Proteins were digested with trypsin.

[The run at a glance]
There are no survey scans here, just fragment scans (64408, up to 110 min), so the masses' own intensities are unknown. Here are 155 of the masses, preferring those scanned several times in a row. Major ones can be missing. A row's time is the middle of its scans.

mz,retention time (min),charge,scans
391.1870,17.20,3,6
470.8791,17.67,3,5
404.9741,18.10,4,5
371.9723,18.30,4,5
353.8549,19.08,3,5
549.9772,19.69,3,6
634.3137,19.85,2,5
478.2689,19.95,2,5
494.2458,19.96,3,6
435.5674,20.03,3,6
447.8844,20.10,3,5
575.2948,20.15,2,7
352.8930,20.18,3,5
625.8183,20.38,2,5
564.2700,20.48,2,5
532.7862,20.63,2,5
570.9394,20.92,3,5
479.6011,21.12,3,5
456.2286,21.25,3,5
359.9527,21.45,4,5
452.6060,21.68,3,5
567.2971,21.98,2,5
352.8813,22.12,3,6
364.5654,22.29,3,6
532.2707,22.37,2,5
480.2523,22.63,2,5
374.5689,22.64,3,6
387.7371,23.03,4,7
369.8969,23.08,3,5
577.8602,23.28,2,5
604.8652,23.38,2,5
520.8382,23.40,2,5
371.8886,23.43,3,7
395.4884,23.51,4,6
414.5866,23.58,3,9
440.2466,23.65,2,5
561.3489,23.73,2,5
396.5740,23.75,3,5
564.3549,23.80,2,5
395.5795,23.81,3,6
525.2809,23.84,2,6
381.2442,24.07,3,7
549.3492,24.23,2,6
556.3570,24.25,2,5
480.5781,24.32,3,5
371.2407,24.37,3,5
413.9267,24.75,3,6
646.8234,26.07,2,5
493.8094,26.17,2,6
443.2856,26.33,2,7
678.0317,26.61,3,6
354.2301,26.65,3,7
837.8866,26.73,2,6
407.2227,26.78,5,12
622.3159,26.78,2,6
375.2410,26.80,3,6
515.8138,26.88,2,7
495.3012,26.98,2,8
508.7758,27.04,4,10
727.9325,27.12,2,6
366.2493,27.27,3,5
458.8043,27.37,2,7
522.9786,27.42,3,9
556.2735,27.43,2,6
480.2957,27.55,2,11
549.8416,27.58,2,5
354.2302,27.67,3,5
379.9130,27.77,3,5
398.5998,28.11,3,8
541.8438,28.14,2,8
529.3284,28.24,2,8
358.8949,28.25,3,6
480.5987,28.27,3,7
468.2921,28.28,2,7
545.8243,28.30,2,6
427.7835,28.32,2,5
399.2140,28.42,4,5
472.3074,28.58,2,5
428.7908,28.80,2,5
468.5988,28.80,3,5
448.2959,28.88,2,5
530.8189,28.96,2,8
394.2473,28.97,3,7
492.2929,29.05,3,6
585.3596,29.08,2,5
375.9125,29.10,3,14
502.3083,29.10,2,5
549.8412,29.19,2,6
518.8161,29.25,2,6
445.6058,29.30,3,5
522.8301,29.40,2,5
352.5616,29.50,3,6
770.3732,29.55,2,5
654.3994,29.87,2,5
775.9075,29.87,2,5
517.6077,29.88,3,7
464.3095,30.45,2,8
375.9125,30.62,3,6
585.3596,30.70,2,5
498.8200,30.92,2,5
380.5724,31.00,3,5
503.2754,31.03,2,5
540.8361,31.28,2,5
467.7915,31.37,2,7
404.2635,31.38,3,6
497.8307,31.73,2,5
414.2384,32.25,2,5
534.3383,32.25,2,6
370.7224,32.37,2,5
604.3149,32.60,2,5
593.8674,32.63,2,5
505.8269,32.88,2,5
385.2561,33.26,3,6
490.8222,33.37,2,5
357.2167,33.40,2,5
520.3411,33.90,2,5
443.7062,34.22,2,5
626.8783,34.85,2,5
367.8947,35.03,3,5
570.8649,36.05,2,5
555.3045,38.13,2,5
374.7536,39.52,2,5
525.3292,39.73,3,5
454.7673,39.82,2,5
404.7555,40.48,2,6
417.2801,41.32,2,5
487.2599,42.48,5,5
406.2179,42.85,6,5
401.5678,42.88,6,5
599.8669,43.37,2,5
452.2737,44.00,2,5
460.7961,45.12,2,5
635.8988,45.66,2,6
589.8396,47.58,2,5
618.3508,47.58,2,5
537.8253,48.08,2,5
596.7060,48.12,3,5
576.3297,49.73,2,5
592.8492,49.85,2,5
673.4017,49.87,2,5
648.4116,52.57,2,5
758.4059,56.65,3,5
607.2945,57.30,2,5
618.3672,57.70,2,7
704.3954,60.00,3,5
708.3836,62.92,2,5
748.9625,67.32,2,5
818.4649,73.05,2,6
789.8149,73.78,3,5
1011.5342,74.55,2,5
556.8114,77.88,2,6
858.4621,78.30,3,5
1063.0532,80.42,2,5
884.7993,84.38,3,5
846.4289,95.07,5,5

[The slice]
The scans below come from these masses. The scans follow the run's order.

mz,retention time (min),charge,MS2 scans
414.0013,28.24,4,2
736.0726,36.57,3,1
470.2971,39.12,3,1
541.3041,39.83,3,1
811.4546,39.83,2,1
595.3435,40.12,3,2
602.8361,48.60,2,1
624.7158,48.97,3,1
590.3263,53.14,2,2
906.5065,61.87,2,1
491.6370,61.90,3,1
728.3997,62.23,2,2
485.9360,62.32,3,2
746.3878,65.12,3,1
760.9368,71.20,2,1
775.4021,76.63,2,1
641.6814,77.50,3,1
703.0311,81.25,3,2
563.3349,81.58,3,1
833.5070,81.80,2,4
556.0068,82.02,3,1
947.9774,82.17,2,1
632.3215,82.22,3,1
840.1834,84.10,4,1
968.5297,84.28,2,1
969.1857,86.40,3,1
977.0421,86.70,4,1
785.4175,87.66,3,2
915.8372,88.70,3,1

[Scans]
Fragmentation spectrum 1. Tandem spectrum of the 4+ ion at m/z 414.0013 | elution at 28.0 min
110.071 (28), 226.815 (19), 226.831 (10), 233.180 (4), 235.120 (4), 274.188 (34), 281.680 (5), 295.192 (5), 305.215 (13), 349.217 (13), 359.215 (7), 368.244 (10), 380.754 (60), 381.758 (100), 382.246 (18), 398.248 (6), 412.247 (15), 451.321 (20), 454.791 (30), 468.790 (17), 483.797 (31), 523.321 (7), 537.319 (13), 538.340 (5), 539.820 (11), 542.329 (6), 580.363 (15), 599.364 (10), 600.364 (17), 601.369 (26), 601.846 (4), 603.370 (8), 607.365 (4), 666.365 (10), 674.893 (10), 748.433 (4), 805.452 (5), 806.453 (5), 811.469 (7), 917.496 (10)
Peaks accounted for: immonium H = 110.071, y2-H2O^2+ = 281.680, b2^2+ = 295.192, whole tag = 305.215, y3^2+ = 359.215, b4^2+ = 412.247, y1 = 451.321, b5^2+ = 468.790, b6^2+ = 537.319, y2 = 580.363, b7^2+ = 601.846
Best match: [TMTpro]-QRPHLHEK[TMTpro]
How sure: 99%
Alternative assignments: none close

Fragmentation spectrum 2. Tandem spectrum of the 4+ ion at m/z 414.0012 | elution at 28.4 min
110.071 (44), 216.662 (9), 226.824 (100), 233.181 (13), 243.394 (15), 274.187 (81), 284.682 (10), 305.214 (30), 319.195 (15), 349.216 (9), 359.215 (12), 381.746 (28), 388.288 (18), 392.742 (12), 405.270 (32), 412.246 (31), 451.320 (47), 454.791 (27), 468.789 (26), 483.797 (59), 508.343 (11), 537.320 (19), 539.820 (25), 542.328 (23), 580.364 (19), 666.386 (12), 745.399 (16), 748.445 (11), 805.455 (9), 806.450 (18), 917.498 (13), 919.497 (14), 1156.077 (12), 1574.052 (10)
The same precursor as scan 1 and at about the same time. Shared peaks include scan 1's b4^2+, b5^2+, b6^2+, y1, y2 and y3^2+.
Peaks accounted for: immonium H = 110.071, whole tag = 305.214, y3^2+ = 359.215, b4^2+ = 412.246, y1 = 451.320, b5^2+ = 468.789, b6^2+ = 537.320, y2 = 580.364
Best match: [TMTpro]-QRPHLHEK[TMTpro]
How sure: 99%
Alternative assignments: none close

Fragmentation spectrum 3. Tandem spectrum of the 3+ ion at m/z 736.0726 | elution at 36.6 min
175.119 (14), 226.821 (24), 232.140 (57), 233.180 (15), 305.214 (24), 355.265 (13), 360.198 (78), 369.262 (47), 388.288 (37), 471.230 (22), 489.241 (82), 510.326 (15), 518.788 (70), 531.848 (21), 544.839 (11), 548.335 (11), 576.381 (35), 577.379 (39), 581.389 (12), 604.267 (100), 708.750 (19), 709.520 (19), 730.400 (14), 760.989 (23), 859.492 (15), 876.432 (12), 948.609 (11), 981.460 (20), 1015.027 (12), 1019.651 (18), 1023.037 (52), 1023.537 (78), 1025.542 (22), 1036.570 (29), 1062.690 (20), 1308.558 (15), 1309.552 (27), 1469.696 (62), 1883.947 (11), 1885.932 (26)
Peaks accounted for: y1 = 175.119, y2 = 232.140, whole tag = 305.214, y3 = 360.198, b1^2+ = 369.262, y4-H2O = 471.230, y4 = 489.241, b4^2+ = 510.326, y6^2+ = 518.788, internal K[TMTpro]D = 548.335, y5 = 604.267, a1 = 709.520, precursor-NH3^3+ = 730.400, b7^2+ = 859.492, b3 = 948.609, internal PNAC[Trioxidation]K[TMTpro]D = 981.460, b4 = 1019.651, y6 = 1036.570, y10 = 1469.696
Best match: [TMTpro]-K[TMTpro]PNAC[Trioxidation]K[TMTpro]DEQGR
How sure: 90%
Alternative assignments: none close

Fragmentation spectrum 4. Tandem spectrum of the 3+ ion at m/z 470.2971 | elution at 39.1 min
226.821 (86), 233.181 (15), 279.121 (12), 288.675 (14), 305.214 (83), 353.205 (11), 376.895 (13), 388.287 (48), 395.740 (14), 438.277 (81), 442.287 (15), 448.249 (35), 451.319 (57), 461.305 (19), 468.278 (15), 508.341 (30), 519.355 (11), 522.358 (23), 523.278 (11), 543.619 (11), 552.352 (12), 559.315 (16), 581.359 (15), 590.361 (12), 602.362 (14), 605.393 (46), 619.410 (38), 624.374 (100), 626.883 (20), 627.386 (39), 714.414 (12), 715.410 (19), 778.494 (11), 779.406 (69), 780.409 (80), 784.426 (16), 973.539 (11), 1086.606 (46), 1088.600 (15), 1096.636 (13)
Peaks accounted for: no assignments
Best match: unassigned

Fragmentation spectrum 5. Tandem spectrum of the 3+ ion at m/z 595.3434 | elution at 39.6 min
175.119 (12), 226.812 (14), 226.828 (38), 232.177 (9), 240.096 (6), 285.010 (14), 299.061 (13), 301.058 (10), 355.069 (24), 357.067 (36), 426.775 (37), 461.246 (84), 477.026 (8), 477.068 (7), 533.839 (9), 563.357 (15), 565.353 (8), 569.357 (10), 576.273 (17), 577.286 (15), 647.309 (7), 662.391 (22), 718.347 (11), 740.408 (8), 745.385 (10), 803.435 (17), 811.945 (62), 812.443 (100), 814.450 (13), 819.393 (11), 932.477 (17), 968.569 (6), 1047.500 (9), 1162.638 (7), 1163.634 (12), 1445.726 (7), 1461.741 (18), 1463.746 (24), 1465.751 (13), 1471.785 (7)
Peaks accounted for: y1 = 175.119, b2^2+ = 426.775, y4 = 461.246, b4^2+ = 533.839, b5^2+ = 569.357, y5 = 576.273, y6 = 647.309, b7^2+ = 662.391, y7 = 718.347, y8 = 819.393, y9 = 932.477, y10 = 1047.500
Best match: [TMTpro]-K[TMTpro]DLTAADGQTR
How sure: 99%
Alternative assignments: none close

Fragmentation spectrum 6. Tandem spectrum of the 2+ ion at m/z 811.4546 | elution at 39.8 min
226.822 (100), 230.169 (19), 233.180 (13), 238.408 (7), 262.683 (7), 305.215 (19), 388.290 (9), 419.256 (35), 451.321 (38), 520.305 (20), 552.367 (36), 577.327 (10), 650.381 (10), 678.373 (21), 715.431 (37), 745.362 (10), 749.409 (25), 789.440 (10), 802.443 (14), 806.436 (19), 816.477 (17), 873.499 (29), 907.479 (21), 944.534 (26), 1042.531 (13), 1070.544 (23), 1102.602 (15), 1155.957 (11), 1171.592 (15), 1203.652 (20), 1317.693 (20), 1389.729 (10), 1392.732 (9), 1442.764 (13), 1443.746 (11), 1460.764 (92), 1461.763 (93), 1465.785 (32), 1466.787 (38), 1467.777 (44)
Peaks accounted for: whole tag = 305.215, b1 = 419.256, y1 = 451.321, b2 = 520.305, y2 = 552.367, b3 = 577.327, a4 = 650.381, b4 = 678.373, y3 = 715.431, b5 = 749.409, precursor-H2O^2+ = 802.443, b6 = 806.436, y4 = 816.477, y5 = 873.499, b7 = 907.479, y6 = 944.534, b8 = 1070.544, y8 = 1102.602, b9 = 1171.592, y9 = 1203.652
Best match: [TMTpro]-NTGTAGTYTK[TMTpro]
How sure: 99%
Alternative assignments: none close

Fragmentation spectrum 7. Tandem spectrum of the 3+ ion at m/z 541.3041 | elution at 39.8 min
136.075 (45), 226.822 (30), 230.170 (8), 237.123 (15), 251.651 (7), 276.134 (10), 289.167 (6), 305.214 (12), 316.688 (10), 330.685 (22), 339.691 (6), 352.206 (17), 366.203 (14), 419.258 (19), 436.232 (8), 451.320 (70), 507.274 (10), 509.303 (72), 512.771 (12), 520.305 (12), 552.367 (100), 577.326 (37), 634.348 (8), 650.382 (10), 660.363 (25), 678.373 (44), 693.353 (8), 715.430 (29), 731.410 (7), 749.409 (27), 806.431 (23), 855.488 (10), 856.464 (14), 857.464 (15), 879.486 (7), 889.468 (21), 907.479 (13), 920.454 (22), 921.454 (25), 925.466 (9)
Same neutral mass as scan 6, at another charge and at about the same time. The peaks in common include that scan's b3, b4, b5, b6, b7, y1, y2 and y3.
Peaks accounted for: immonium Y = 136.075, whole tag = 305.214, b1 = 419.258, y1 = 451.320, b2 = 520.305, y2 = 552.367, b3 = 577.326, a4 = 650.382, b4-H2O = 660.363, b4 = 678.373, y3 = 715.430, b5 = 749.409, b6 = 806.431, y5-H2O = 855.488, a7 = 879.486, b7-H2O = 889.468, b7 = 907.479
Best match: [TMTpro]-NTGTAGTYTK[TMTpro]
How sure: 99%
Alternative assignments: none close

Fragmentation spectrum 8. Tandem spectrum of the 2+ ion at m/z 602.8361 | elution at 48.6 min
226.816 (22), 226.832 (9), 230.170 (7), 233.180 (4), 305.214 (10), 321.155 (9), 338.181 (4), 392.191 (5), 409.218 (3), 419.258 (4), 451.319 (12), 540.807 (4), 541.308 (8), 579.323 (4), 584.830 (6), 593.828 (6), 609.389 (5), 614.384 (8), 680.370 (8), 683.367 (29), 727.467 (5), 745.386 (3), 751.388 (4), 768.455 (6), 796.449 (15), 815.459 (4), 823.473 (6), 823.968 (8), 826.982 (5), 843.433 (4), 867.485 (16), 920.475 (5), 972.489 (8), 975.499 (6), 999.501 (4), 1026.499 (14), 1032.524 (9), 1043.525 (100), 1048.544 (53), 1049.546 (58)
Peaks accounted for: whole tag = 305.214, y2-NH3 = 321.155, y2 = 338.181, y3-NH3 = 392.191, y3 = 409.218, y5 = 579.323, precursor-H2O^2+ = 593.828, y6 = 680.370, b4 = 683.367, a5 = 768.455, b5 = 796.449, y7 = 843.433, b6 = 867.485
Best match: [TMTpro]-GYTGIAYR
How sure: 99%
Alternative assignments: none close

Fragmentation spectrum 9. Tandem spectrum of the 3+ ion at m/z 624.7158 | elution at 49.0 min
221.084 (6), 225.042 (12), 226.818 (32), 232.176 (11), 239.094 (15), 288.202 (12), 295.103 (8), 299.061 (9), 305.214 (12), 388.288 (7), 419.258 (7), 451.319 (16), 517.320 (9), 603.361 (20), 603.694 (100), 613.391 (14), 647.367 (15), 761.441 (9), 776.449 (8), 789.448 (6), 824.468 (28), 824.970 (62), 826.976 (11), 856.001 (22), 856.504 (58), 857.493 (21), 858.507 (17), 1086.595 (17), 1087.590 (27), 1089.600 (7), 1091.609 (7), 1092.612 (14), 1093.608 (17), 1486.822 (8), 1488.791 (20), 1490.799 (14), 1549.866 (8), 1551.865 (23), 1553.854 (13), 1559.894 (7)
Peaks accounted for: whole tag = 305.214, b1 = 419.258, y1 = 451.319, y6^2+ = 613.391, b3 = 647.367, b5 = 789.448
Best match: [TMTpro]-NLDAAEAK[TMTpro]K[TMTpro]
How sure: 90%
Alternative assignments: none close

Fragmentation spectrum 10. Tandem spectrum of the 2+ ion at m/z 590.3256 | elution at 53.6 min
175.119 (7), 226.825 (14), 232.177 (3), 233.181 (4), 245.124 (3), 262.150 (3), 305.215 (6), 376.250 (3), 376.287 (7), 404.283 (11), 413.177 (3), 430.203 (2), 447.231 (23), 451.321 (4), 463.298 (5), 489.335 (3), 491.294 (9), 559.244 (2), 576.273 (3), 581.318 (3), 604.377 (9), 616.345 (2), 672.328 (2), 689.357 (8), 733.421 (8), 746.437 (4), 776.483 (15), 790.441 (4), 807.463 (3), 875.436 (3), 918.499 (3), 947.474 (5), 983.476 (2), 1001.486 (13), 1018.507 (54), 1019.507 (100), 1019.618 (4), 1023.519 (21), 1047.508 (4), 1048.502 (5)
Peaks accounted for: y1 = 175.119, y2-NH3 = 245.124, y2 = 262.150, whole tag = 305.215, y4-NH3 = 430.203, y4 = 447.231, a1 = 463.298, b1 = 491.294, y5-NH3 = 559.244, y5 = 576.273, precursor-H2O^2+ = 581.318, b2 = 604.377, y6-NH3 = 672.328, y6 = 689.357, b3 = 733.421, b4 = 790.441, b5 = 918.499
Best match: [TMTpro]-WLEGQSR
How sure: 99%
Alternative assignments: none close

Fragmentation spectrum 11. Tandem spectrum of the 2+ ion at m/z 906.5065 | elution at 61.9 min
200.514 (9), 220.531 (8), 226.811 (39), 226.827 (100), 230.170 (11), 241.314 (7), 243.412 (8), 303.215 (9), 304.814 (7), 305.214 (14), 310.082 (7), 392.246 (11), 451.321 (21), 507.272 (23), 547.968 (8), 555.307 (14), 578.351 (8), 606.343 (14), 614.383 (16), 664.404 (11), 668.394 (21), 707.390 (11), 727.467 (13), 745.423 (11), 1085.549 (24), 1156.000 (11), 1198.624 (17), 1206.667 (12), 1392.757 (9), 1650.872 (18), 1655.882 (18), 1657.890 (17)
Peaks accounted for: whole tag = 305.214, a1 = 392.246, y1 = 451.321, b2 = 507.272, a3 = 578.351, b3 = 606.343, y2 = 614.383, b4 = 707.390, y3 = 727.467, b7 = 1085.549, b8 = 1198.624, y7 = 1206.667, y9 = 1392.757
Best match: [TMTpro]-DSVTSYQIYK[TMTpro]
How sure: 99%
Alternative assignments: none close

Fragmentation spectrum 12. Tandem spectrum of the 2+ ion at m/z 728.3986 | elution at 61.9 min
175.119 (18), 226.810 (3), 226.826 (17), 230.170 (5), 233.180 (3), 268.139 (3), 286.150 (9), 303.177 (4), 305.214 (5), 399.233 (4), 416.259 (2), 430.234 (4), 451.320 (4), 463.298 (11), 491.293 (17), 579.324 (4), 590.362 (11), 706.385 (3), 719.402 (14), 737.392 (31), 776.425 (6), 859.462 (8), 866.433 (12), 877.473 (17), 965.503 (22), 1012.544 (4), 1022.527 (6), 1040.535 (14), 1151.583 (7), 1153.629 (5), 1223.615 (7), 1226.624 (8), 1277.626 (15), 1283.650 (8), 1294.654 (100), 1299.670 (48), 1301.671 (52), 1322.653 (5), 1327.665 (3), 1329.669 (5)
Peaks accounted for: y1 = 175.119, y2-NH3 = 286.150, y2 = 303.177, whole tag = 305.214, y3-NH3 = 399.233, y3 = 416.259, a1 = 463.298, b1 = 491.293, y4 = 579.324, b2 = 590.362, b3 = 719.402, y6 = 737.392, b4 = 776.425, b5-H2O = 859.462, y7 = 866.433, b5 = 877.473, y8 = 965.503, a6 = 1012.544, b6-H2O = 1022.527, b6 = 1040.535, b7 = 1153.629
Best match: [TMTpro]-WVEGTYIQR
How sure: 99%
Alternative assignments: none close

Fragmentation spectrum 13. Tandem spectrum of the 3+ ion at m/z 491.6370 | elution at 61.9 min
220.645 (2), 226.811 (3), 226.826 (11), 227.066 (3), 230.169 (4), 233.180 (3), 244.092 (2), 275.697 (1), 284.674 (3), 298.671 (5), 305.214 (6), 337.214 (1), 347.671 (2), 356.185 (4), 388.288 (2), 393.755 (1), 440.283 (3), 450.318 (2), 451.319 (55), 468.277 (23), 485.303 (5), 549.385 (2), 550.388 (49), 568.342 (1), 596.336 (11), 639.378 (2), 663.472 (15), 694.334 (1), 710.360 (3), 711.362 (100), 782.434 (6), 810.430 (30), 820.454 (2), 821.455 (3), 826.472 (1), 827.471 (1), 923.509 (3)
Peaks accounted for: internal QD = 244.092, y2^2+ = 275.697, whole tag = 305.214, a1 = 440.283, y1 = 451.319, b1 = 468.277, y2 = 550.388, a2 = 568.342, b2 = 596.336, y3 = 663.472, b3-NH3 = 694.334, b3 = 711.362, a4 = 782.434, b4 = 810.430, b5 = 923.509
Best match: [TMTpro]-YQDVIVK[TMTpro]
How sure: 99%
Alternative assignments: none close

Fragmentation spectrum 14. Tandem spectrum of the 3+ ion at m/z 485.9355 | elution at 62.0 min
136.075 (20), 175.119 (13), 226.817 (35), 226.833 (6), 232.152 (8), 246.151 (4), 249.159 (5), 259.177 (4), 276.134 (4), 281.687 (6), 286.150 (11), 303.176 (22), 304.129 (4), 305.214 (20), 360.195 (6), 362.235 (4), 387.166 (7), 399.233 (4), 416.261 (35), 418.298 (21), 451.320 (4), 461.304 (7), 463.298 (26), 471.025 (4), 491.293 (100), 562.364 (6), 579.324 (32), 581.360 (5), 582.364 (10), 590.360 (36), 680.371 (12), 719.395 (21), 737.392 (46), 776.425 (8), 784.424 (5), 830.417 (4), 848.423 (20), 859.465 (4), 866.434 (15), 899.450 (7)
The same neutral mass as scan 12, at another charge and at about the same time. Shared peaks include that scan's b2, b4, y1, y2, y3, y4, y6 and y7.
Peaks accounted for: immonium Y = 136.075, y1 = 175.119, y2-NH3 = 286.150, y2 = 303.176, whole tag = 305.214, y6-H2O^2+ = 360.195, y3-NH3 = 399.233, y3 = 416.261, a1 = 463.298, b1 = 491.293, a2 = 562.364, y4 = 579.324, b2 = 590.360, y5 = 680.371, y6 = 737.392, b4 = 776.425, y7-H2O = 848.423, b5-H2O = 859.465, y7 = 866.434
Best match: [TMTpro]-WVEGTYIQR
How sure: 99%
Alternative assignments: none close

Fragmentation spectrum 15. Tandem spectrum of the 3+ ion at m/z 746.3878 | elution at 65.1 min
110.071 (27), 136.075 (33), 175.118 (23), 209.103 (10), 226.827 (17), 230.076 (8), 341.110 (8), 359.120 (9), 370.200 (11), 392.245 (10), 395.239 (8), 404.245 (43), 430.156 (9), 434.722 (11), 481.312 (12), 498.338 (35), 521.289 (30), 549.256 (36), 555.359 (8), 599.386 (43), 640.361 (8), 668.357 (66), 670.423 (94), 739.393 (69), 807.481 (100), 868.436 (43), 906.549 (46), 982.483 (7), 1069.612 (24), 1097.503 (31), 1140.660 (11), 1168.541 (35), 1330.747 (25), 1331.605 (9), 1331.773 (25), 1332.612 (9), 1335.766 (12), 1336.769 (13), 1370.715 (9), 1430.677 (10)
Peaks accounted for: immonium H = 110.071, immonium Y = 136.075, y1 = 175.118, internal HA = 209.103, internal ND = 230.076, internal END-H2O = 341.110, internal END = 359.120, b1 = 392.245, y7-H2O^2+ = 395.239, y7^2+ = 404.245, internal AEND = 430.156, y4-NH3 = 481.312, y4 = 498.338, b2 = 521.289, y5 = 599.386, a3 = 640.361, b3 = 668.357, y6 = 670.423, b4 = 739.393, y7 = 807.481, b5 = 868.436, y8 = 906.549, b6 = 982.483, y9 = 1069.612, b7 = 1097.503, y10 = 1140.660, b8 = 1168.541, b9 = 1331.605, b9 isotope = 1332.612, b10 = 1430.677
Best match: [TMTpro]-SEFAENDAYVHATPLIR
How sure: 99%
Alternative assignments: none close

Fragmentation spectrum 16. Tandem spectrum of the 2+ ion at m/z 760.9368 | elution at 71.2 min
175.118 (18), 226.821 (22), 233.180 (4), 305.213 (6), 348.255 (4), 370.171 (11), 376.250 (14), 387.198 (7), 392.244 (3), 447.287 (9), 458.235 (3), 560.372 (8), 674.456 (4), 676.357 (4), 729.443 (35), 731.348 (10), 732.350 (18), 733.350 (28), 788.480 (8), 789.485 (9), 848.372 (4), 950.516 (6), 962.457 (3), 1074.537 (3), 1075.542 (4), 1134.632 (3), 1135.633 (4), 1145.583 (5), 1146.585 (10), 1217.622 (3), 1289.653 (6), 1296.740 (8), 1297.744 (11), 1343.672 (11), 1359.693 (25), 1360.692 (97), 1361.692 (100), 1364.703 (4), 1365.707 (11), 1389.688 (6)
Peaks accounted for: no assignments
Best match: no confident match
Seems to contain ions of: [TMTpro]-AALIDC[Carbamidomethyl]LAPDR (2+), giving y1 = 175.118, y3 = 387.198, b2 = 447.287, y4 = 458.235, b3 = 560.372, y6 = 731.348, b5 = 788.480

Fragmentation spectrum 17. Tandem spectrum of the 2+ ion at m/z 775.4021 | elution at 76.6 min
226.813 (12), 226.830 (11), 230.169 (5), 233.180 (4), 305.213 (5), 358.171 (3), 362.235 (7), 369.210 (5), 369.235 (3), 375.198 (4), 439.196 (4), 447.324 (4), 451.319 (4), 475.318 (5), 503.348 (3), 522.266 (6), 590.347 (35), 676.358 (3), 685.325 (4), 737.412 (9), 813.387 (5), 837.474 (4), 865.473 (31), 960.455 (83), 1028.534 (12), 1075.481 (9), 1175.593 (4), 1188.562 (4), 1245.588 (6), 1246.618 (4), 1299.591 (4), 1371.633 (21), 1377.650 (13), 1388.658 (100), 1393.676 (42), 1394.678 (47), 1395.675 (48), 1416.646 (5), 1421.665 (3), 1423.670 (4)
Peaks accounted for: whole tag = 305.213, y3-NH3 = 358.171, b1 = 362.235, y3 = 375.198, internal FQY = 439.196, a2 = 447.324, b2 = 475.318, y4 = 522.266, b3 = 590.347, y5 = 685.325, b4 = 737.412, y6 = 813.387, a5 = 837.474, b5 = 865.473, y7 = 960.455, b6 = 1028.534, y8 = 1075.481, b7 = 1175.593, y9 = 1188.562
Best match: [TMTpro]-GIDFQYFAER
How sure: 99%
Alternative assignments: none close

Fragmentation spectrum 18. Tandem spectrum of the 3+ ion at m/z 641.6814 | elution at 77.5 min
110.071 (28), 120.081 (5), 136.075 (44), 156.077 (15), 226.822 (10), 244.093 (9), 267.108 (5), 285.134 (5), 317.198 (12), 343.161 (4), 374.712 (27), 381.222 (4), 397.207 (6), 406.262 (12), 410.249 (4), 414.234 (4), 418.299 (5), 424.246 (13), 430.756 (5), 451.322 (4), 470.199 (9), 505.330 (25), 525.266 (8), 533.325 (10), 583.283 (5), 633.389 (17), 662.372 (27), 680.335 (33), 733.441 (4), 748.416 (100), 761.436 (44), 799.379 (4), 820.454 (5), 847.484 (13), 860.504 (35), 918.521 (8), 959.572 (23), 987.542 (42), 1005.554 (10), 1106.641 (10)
Peaks accounted for: immonium H = 110.071, immonium F = 120.081, y1 = 156.077, y2-NH3 = 267.108, internal FH = 285.134, internal PLGE = 397.207, b1 = 418.299, y4 = 470.199, a2 = 505.330, internal PLGEQ = 525.266, b2 = 533.325, y5 = 583.283, b3 = 662.372, y6 = 680.335, a4 = 733.441, b4 = 761.436, y7-H2O = 799.379, b12^2+ = 820.454, b5 = 860.504, b6 = 959.572, b7 = 1106.641
Best match: [TMTpro]-IDEVVVFHPLGEQH
How sure: 99%
Alternative assignments: none close

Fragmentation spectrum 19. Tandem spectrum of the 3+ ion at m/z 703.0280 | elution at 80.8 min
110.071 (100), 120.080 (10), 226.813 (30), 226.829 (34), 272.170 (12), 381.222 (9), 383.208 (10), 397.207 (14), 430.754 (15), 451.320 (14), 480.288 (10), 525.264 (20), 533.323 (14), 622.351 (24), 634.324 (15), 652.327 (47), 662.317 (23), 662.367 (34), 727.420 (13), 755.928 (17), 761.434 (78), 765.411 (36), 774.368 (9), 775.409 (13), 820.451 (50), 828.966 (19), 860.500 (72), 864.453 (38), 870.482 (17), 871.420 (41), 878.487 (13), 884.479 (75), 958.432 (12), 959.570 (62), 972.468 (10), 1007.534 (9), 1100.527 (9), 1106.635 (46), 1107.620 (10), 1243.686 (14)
Peaks accounted for: y2 = 272.170, b3 = 652.327, b4 = 765.411, y6 = 774.368, y7 = 871.420, b5 = 878.487, y8 = 972.468, b6 = 1007.534, y9 = 1100.527
Best match: [TMTpro]-AM[Oxidation]ELLEQTPNAWMPR
How sure: 99%
Alternative assignments: none close

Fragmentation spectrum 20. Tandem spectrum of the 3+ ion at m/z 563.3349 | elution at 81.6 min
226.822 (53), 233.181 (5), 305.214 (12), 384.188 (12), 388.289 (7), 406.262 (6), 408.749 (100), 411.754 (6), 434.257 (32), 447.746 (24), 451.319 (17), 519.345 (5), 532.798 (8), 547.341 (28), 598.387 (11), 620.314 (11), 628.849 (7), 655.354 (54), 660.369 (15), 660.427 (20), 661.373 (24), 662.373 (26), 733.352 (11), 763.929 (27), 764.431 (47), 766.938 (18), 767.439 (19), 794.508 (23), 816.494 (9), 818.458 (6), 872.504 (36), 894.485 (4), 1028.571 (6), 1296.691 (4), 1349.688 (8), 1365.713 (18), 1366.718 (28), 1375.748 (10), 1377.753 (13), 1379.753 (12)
Peaks accounted for: whole tag = 305.214, a1 = 406.262, b1 = 434.257, y1 = 451.319, a2 = 519.345, b2 = 547.341, y2 = 598.387, b3 = 660.427, y4 = 794.508, b5 = 894.485, y6 = 1028.571
Best match: [TMTpro]-EIIPDPVFK[TMTpro] + a sodium ion in place of a proton (+21.982 Da) (site open)
How sure: 90%
Alternative assignments: none close

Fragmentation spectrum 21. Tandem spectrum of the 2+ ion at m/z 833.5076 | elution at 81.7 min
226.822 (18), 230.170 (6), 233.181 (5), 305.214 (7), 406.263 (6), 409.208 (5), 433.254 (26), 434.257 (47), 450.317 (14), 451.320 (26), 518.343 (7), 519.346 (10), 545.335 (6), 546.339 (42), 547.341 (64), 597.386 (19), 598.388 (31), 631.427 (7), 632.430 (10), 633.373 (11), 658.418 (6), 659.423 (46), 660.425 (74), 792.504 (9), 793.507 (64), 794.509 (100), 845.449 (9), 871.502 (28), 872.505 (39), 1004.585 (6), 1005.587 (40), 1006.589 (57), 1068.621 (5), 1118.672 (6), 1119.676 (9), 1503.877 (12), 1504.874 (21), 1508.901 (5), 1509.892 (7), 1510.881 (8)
Relative to scan 20, this peptide measures about 21.98 Da lighter. Recurring here: that scan's b1, b2, b3, y1, y2 and y4. Shifted by that mass: scan 20's b5 to 872.505, y6 to 1006.589.
Peaks accounted for: whole tag = 305.214, a1 = 406.263, internal PDPV = 409.208, b1 = 434.257, y1 = 451.320, a2 = 519.346, b2 = 547.341, y2 = 598.388, a3 = 632.430, b3 = 660.425, y4 = 794.509, b5 = 872.505, y6 = 1006.589, b7 = 1068.621, y7 = 1119.676
Best match: [TMTpro]-EIIPDPVFK[TMTpro]
How sure: 99%
Alternative assignments: none close

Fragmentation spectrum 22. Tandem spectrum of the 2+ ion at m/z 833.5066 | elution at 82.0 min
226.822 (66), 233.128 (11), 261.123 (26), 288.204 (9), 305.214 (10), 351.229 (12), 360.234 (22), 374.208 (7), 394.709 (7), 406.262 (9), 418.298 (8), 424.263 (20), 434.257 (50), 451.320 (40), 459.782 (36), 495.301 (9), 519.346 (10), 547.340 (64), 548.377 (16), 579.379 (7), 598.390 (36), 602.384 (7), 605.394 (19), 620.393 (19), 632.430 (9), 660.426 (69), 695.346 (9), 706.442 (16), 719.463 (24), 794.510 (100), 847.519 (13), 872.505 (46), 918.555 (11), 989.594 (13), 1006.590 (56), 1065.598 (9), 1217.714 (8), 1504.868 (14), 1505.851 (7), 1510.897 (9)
The same precursor as scan 21 and at about the same time. The peaks in common include scan 21's b1, b2, b3, b5, y1, y2, y4 and y6.
Peaks accounted for: whole tag = 305.214, a1 = 406.262, b1 = 434.257, y1 = 451.320, a2 = 519.346, b2 = 547.340, y2 = 598.390, a3 = 632.430, b3 = 660.426, y4 = 794.510, b5 = 872.505, y6 = 1006.590
Best match: [TMTpro]-EIIPDPVFK[TMTpro]
How sure: 99%
Alternative assignments: none close

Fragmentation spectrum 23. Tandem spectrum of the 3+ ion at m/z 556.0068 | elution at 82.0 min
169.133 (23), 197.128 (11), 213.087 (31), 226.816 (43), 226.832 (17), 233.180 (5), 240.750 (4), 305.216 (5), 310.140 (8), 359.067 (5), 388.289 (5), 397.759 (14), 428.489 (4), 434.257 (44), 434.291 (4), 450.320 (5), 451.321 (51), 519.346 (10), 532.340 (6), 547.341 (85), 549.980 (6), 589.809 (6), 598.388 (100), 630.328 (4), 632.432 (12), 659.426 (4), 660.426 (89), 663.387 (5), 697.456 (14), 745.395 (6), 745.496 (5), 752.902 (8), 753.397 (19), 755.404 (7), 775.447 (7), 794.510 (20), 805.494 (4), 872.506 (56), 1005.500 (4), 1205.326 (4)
Same neutral mass as scan 22, in a different charge state and at about the same time. Recurring here: that scan's b1, b2, b3, b5, y1, y2 and y4.
Peaks accounted for: internal PV-CO = 169.133, internal PV = 197.128, internal PD = 213.087, whole tag = 305.216, internal PDP = 310.140, y4^2+ = 397.759, b1 = 434.257, y1-NH3 = 434.291, y1 = 451.321, a2 = 519.346, b2 = 547.341, y2 = 598.388, a3 = 632.432, b3 = 660.426, y3 = 697.456, y4 = 794.510, b5 = 872.506
Best match: [TMTpro]-EIIPDPVFK[TMTpro]
How sure: 99%
Alternative assignments: none close

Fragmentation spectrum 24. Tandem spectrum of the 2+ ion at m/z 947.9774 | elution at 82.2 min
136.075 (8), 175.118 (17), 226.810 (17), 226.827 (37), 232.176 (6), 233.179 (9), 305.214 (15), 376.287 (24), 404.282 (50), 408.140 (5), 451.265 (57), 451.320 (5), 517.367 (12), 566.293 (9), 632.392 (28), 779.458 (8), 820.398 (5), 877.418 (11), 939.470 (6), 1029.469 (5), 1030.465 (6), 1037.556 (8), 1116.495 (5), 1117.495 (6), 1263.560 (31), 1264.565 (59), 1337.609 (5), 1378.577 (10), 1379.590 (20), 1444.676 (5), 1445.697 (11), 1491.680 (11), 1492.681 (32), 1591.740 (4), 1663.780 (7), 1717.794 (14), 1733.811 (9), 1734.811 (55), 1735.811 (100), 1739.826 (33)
Peaks accounted for: immonium Y = 136.075, y1 = 175.118, whole tag = 305.214, a1 = 376.287, b1 = 404.282, internal YED = 408.140, y3 = 451.265, b2 = 517.367, y4 = 566.293, b3 = 632.392, b4 = 779.458, precursor-NH3^2+ = 939.470, y8 = 1029.469, b7 = 1037.556, y9 = 1116.495, y9 isotope = 1117.495, y10 = 1263.560, y11 = 1378.577, b10 = 1444.676, y12 = 1491.680
Best match: [TMTpro]-VIDFSGNYEDYLR
How sure: 99%
Alternative assignments: none close

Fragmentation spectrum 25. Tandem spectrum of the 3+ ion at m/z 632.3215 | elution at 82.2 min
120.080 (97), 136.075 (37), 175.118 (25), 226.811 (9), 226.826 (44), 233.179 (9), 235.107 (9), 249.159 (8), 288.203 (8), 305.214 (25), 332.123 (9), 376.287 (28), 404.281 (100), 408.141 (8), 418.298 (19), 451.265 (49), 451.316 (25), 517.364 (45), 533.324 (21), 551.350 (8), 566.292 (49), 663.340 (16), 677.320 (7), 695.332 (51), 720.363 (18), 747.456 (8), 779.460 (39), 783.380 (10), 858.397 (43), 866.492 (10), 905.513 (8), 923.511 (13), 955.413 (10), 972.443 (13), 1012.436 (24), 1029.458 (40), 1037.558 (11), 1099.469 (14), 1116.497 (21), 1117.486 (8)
The same neutral mass as scan 24, at another charge and at about the same time. Recurring here: scan 24's b2, b4, b7, y1, y3, y4, y8 and y9.
Peaks accounted for: immonium F = 120.080, immonium Y = 136.075, y1 = 175.118, internal FS = 235.107, y2 = 288.203, whole tag = 305.214, a1 = 376.287, b1 = 404.281, internal YED = 408.141, y3 = 451.265, b2 = 517.364, y4 = 566.292, y5-H2O = 677.320, y5 = 695.332, b4 = 779.460, y6 = 858.397, b5 = 866.492, b6-H2O = 905.513, b6 = 923.511, y7-NH3 = 955.413, y7 = 972.443, y8-NH3 = 1012.436, y8 = 1029.458, b7 = 1037.558, y9-NH3 = 1099.469, y9 = 1116.497
Best match: [TMTpro]-VIDFSGNYEDYLR
How sure: 99%
Alternative assignments: none close

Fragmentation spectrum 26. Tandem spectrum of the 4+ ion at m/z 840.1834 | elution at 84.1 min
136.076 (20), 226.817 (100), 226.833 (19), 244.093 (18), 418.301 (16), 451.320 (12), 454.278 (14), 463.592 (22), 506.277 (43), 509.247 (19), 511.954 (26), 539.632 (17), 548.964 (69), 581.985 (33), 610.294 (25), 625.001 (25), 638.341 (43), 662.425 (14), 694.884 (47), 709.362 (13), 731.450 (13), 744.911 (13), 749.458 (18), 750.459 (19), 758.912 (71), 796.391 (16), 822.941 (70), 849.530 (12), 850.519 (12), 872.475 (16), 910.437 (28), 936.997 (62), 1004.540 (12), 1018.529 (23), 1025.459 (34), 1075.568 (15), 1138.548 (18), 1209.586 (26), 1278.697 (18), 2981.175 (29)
Peaks accounted for: immonium Y = 136.076, b9^3+ = 463.592, b10^3+ = 506.277, y4 = 509.247, b11^3+ = 548.964, b12^3+ = 581.985, y5 = 610.294, b13^3+ = 625.001, b8^2+ = 638.341, b9^2+ = 694.884, y6 = 709.362, b10^2+ = 758.912, y7 = 796.391, b11^2+ = 822.941, b12^2+ = 872.475, y8 = 910.437, b13^2+ = 936.997, b14^2+ = 1018.529, y9 = 1025.459, b6 = 1075.568, y10 = 1138.548, y11 = 1209.586
Best match: [TMTpro]-YRDAQHTVLQQVEYLALDNSVTGYNR
How sure: 99%
Alternative assignments: none close

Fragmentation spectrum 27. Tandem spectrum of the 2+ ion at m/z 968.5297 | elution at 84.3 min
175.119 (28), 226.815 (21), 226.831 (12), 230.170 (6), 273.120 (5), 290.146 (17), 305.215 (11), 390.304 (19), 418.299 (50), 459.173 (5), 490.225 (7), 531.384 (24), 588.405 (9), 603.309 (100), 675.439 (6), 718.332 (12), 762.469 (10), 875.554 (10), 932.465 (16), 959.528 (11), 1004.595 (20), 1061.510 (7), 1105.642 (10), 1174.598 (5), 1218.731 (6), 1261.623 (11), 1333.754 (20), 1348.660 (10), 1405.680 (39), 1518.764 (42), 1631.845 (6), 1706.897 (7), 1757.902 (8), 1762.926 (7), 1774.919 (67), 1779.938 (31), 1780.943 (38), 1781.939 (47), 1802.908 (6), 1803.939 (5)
Peaks accounted for: y1 = 175.119, y2-NH3 = 273.120, y2 = 290.146, whole tag = 305.215, a1 = 390.304, b1 = 418.299, y4 = 490.225, b2 = 531.384, b3 = 588.405, y5 = 603.309, b4 = 675.439, y6 = 718.332, b5 = 762.469, b6 = 875.554, y8 = 932.465, precursor-H2O^2+ = 959.528, b7 = 1004.595, y9 = 1061.510, b8 = 1105.642, y10 = 1174.598, b9 = 1218.731, y11 = 1261.623, b10 = 1333.754, y12 = 1348.660, y13 = 1405.680, y14 = 1518.764
Best match: [TMTpro]-LLGSSLETIDLAEDR
How sure: 99%
Alternative assignments: none close

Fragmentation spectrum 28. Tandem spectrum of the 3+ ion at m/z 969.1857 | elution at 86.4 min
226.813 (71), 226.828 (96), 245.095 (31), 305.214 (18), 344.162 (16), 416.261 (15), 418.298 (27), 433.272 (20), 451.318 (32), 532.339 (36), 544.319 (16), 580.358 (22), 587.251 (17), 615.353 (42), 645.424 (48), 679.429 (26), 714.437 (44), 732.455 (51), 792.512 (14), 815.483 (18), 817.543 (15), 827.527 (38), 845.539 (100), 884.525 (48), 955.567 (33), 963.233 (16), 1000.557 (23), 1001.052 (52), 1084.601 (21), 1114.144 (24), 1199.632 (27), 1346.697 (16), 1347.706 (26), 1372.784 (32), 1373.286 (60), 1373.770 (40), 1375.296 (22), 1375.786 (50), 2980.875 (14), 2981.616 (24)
Peaks accounted for: internal PM[Oxidation] = 245.095, whole tag = 305.214, internal PM[Oxidation]V = 344.162, y3 = 416.261, b1 = 433.272, b2 = 532.339, y4 = 544.319, internal PM[Oxidation]VNE = 587.251, y5 = 615.353, b3 = 645.424, b4 = 732.455, a5 = 817.543, b5-H2O = 827.527, b5 = 845.539, y8 = 884.525, y9 = 955.567, y10 = 1084.601, y11 = 1199.632, y12 = 1346.697, y12 isotope = 1347.706
Best match: [TMTpro]-QVISLPM[Oxidation]VNEQFDEAGLVAQLQR
How sure: 99%
Alternative assignments: none close

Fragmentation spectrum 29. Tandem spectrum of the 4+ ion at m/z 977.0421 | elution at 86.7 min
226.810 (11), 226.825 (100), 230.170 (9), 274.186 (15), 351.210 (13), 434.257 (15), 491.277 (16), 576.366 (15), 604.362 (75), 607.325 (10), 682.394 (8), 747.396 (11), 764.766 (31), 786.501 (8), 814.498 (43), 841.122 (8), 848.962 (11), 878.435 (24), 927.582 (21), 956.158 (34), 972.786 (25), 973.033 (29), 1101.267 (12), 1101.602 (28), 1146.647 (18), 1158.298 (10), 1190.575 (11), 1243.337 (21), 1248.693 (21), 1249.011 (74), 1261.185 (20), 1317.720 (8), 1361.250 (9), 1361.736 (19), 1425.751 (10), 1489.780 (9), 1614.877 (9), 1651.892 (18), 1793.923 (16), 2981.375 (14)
Peaks accounted for: y2 = 274.186, b1 = 434.257, b2 = 491.277, a3 = 576.366, b3 = 604.362, y9^2+ = 682.394, y14^3+ = 764.766, a5 = 786.501, b5 = 814.498, y16^3+ = 841.122, y12^2+ = 848.962, b6 = 927.582, precursor-NH3^4+ = 972.786, precursor-NH3^4+ isotope = 973.033, y23^3+ = 1101.267, y23^3+ isotope = 1101.602, y14^2+ = 1146.647, y16^2+ = 1261.185, y17^2+ = 1317.720, y19^2+ = 1425.751, y20^2+ = 1489.780
Best match: [TMTpro]-EGLPLLQESLNDYK[TMTpro]GFETAEIK[TMTpro]NEVR
How sure: 99%
Alternative assignments: none close

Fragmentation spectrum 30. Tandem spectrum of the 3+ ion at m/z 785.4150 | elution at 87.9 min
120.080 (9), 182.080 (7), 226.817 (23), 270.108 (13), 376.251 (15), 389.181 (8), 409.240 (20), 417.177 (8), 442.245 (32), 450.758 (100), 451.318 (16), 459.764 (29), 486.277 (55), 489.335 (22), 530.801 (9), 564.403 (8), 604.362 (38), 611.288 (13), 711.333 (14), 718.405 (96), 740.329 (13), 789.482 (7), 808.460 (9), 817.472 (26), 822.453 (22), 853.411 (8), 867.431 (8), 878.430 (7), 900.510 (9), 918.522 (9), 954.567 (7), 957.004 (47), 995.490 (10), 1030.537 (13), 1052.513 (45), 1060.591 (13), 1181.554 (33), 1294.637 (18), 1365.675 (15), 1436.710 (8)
Peaks accounted for: immonium F = 120.080, y1 = 182.080, internal PGD = 270.108, b1 = 376.251, internal PGDF = 417.177, b2 = 489.335, b3 = 604.362, y6 = 711.333, b4 = 718.405, a5 = 789.482, b5 = 817.472, b13^2+ = 822.453, y7 = 867.431, b6-H2O = 900.510, b6 = 918.522, b16^2+ = 957.004, y8 = 995.490, b17^2+ = 1030.537, y9 = 1052.513, b8 = 1060.591, y10 = 1181.554, y11 = 1294.637, y12 = 1365.675, y13 = 1436.710
Best match: [TMTpro]-ALDNVTAALEGQRPGDFLY
How sure: 99%
Alternative assignments: none close

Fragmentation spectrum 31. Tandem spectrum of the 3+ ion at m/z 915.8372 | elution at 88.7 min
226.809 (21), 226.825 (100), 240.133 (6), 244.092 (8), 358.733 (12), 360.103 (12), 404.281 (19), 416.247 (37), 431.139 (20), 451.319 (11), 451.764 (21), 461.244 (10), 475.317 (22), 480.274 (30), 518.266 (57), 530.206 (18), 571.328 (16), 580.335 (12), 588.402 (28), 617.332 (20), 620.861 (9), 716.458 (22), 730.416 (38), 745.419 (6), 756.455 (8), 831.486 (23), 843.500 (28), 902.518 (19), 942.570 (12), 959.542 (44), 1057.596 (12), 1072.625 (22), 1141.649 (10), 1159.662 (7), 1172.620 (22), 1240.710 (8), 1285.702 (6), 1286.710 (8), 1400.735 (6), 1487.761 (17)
Peaks accounted for: internal QD = 244.092, b1 = 404.281, y4 = 461.244, b2 = 475.317, y5 = 518.266, b3 = 588.402, y6 = 617.332, b4 = 716.458, y7 = 730.416, b5 = 831.486, y8 = 843.500, b6 = 902.518, y9 = 942.570, b7 = 959.542, y10 = 1057.596, b8 = 1072.625, b9-H2O = 1141.649, b9 = 1159.662, y11 = 1172.620, b10-H2O = 1240.710, y12 = 1285.702, y12 isotope = 1286.710, y13 = 1400.735, y14 = 1487.761
Best match: [TMTpro]-VALQDAGLSVSDIDDVILVGGQTR
How sure: 99%
Alternative assignments: none close

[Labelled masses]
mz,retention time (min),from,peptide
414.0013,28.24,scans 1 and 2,[TMTpro]-QRPHLHEK[TMTpro]
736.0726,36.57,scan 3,[TMTpro]-K[TMTpro]PNAC[Trioxidation]K[TMTpro]DEQGR
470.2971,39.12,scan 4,not assigned
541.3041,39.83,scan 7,[TMTpro]-NTGTAGTYTK[TMTpro]
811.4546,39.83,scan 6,[TMTpro]-NTGTAGTYTK[TMTpro]
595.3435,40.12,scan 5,[TMTpro]-K[TMTpro]DLTAADGQTR
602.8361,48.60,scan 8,[TMTpro]-GYTGIAYR
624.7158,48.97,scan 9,[TMTpro]-NLDAAEAK[TMTpro]K[TMTpro]
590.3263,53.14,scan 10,[TMTpro]-WLEGQSR
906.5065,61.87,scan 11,[TMTpro]-DSVTSYQIYK[TMTpro]
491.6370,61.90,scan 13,[TMTpro]-YQDVIVK[TMTpro]
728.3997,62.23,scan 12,[TMTpro]-WVEGTYIQR
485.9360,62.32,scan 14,[TMTpro]-WVEGTYIQR
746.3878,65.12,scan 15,[TMTpro]-SEFAENDAYVHATPLIR
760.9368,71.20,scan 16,not assigned
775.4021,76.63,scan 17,[TMTpro]-GIDFQYFAER
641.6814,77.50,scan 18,[TMTpro]-IDEVVVFHPLGEQH
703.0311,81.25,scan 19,[TMTpro]-AM[Oxidation]ELLEQTPNAWMPR
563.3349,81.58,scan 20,"[TMTpro]-EIIPDPVFK[TMTpro] plus a sodium ion in place of a proton (+21.982 Da), site not determined"
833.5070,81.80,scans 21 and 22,[TMTpro]-EIIPDPVFK[TMTpro]
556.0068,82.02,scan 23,[TMTpro]-EIIPDPVFK[TMTpro]
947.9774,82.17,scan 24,[TMTpro]-VIDFSGNYEDYLR
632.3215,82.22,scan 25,[TMTpro]-VIDFSGNYEDYLR
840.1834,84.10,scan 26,[TMTpro]-YRDAQHTVLQQVEYLALDNSVTGYNR
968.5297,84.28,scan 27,[TMTpro]-LLGSSLETIDLAEDR
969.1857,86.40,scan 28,[TMTpro]-QVISLPM[Oxidation]VNEQFDEAGLVAQLQR
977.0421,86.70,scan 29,[TMTpro]-EGLPLLQESLNDYK[TMTpro]GFETAEIK[TMTpro]NEVR
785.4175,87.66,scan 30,[TMTpro]-ALDNVTAALEGQRPGDFLY
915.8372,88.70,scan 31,[TMTpro]-VALQDAGLSVSDIDDVILVGGQTR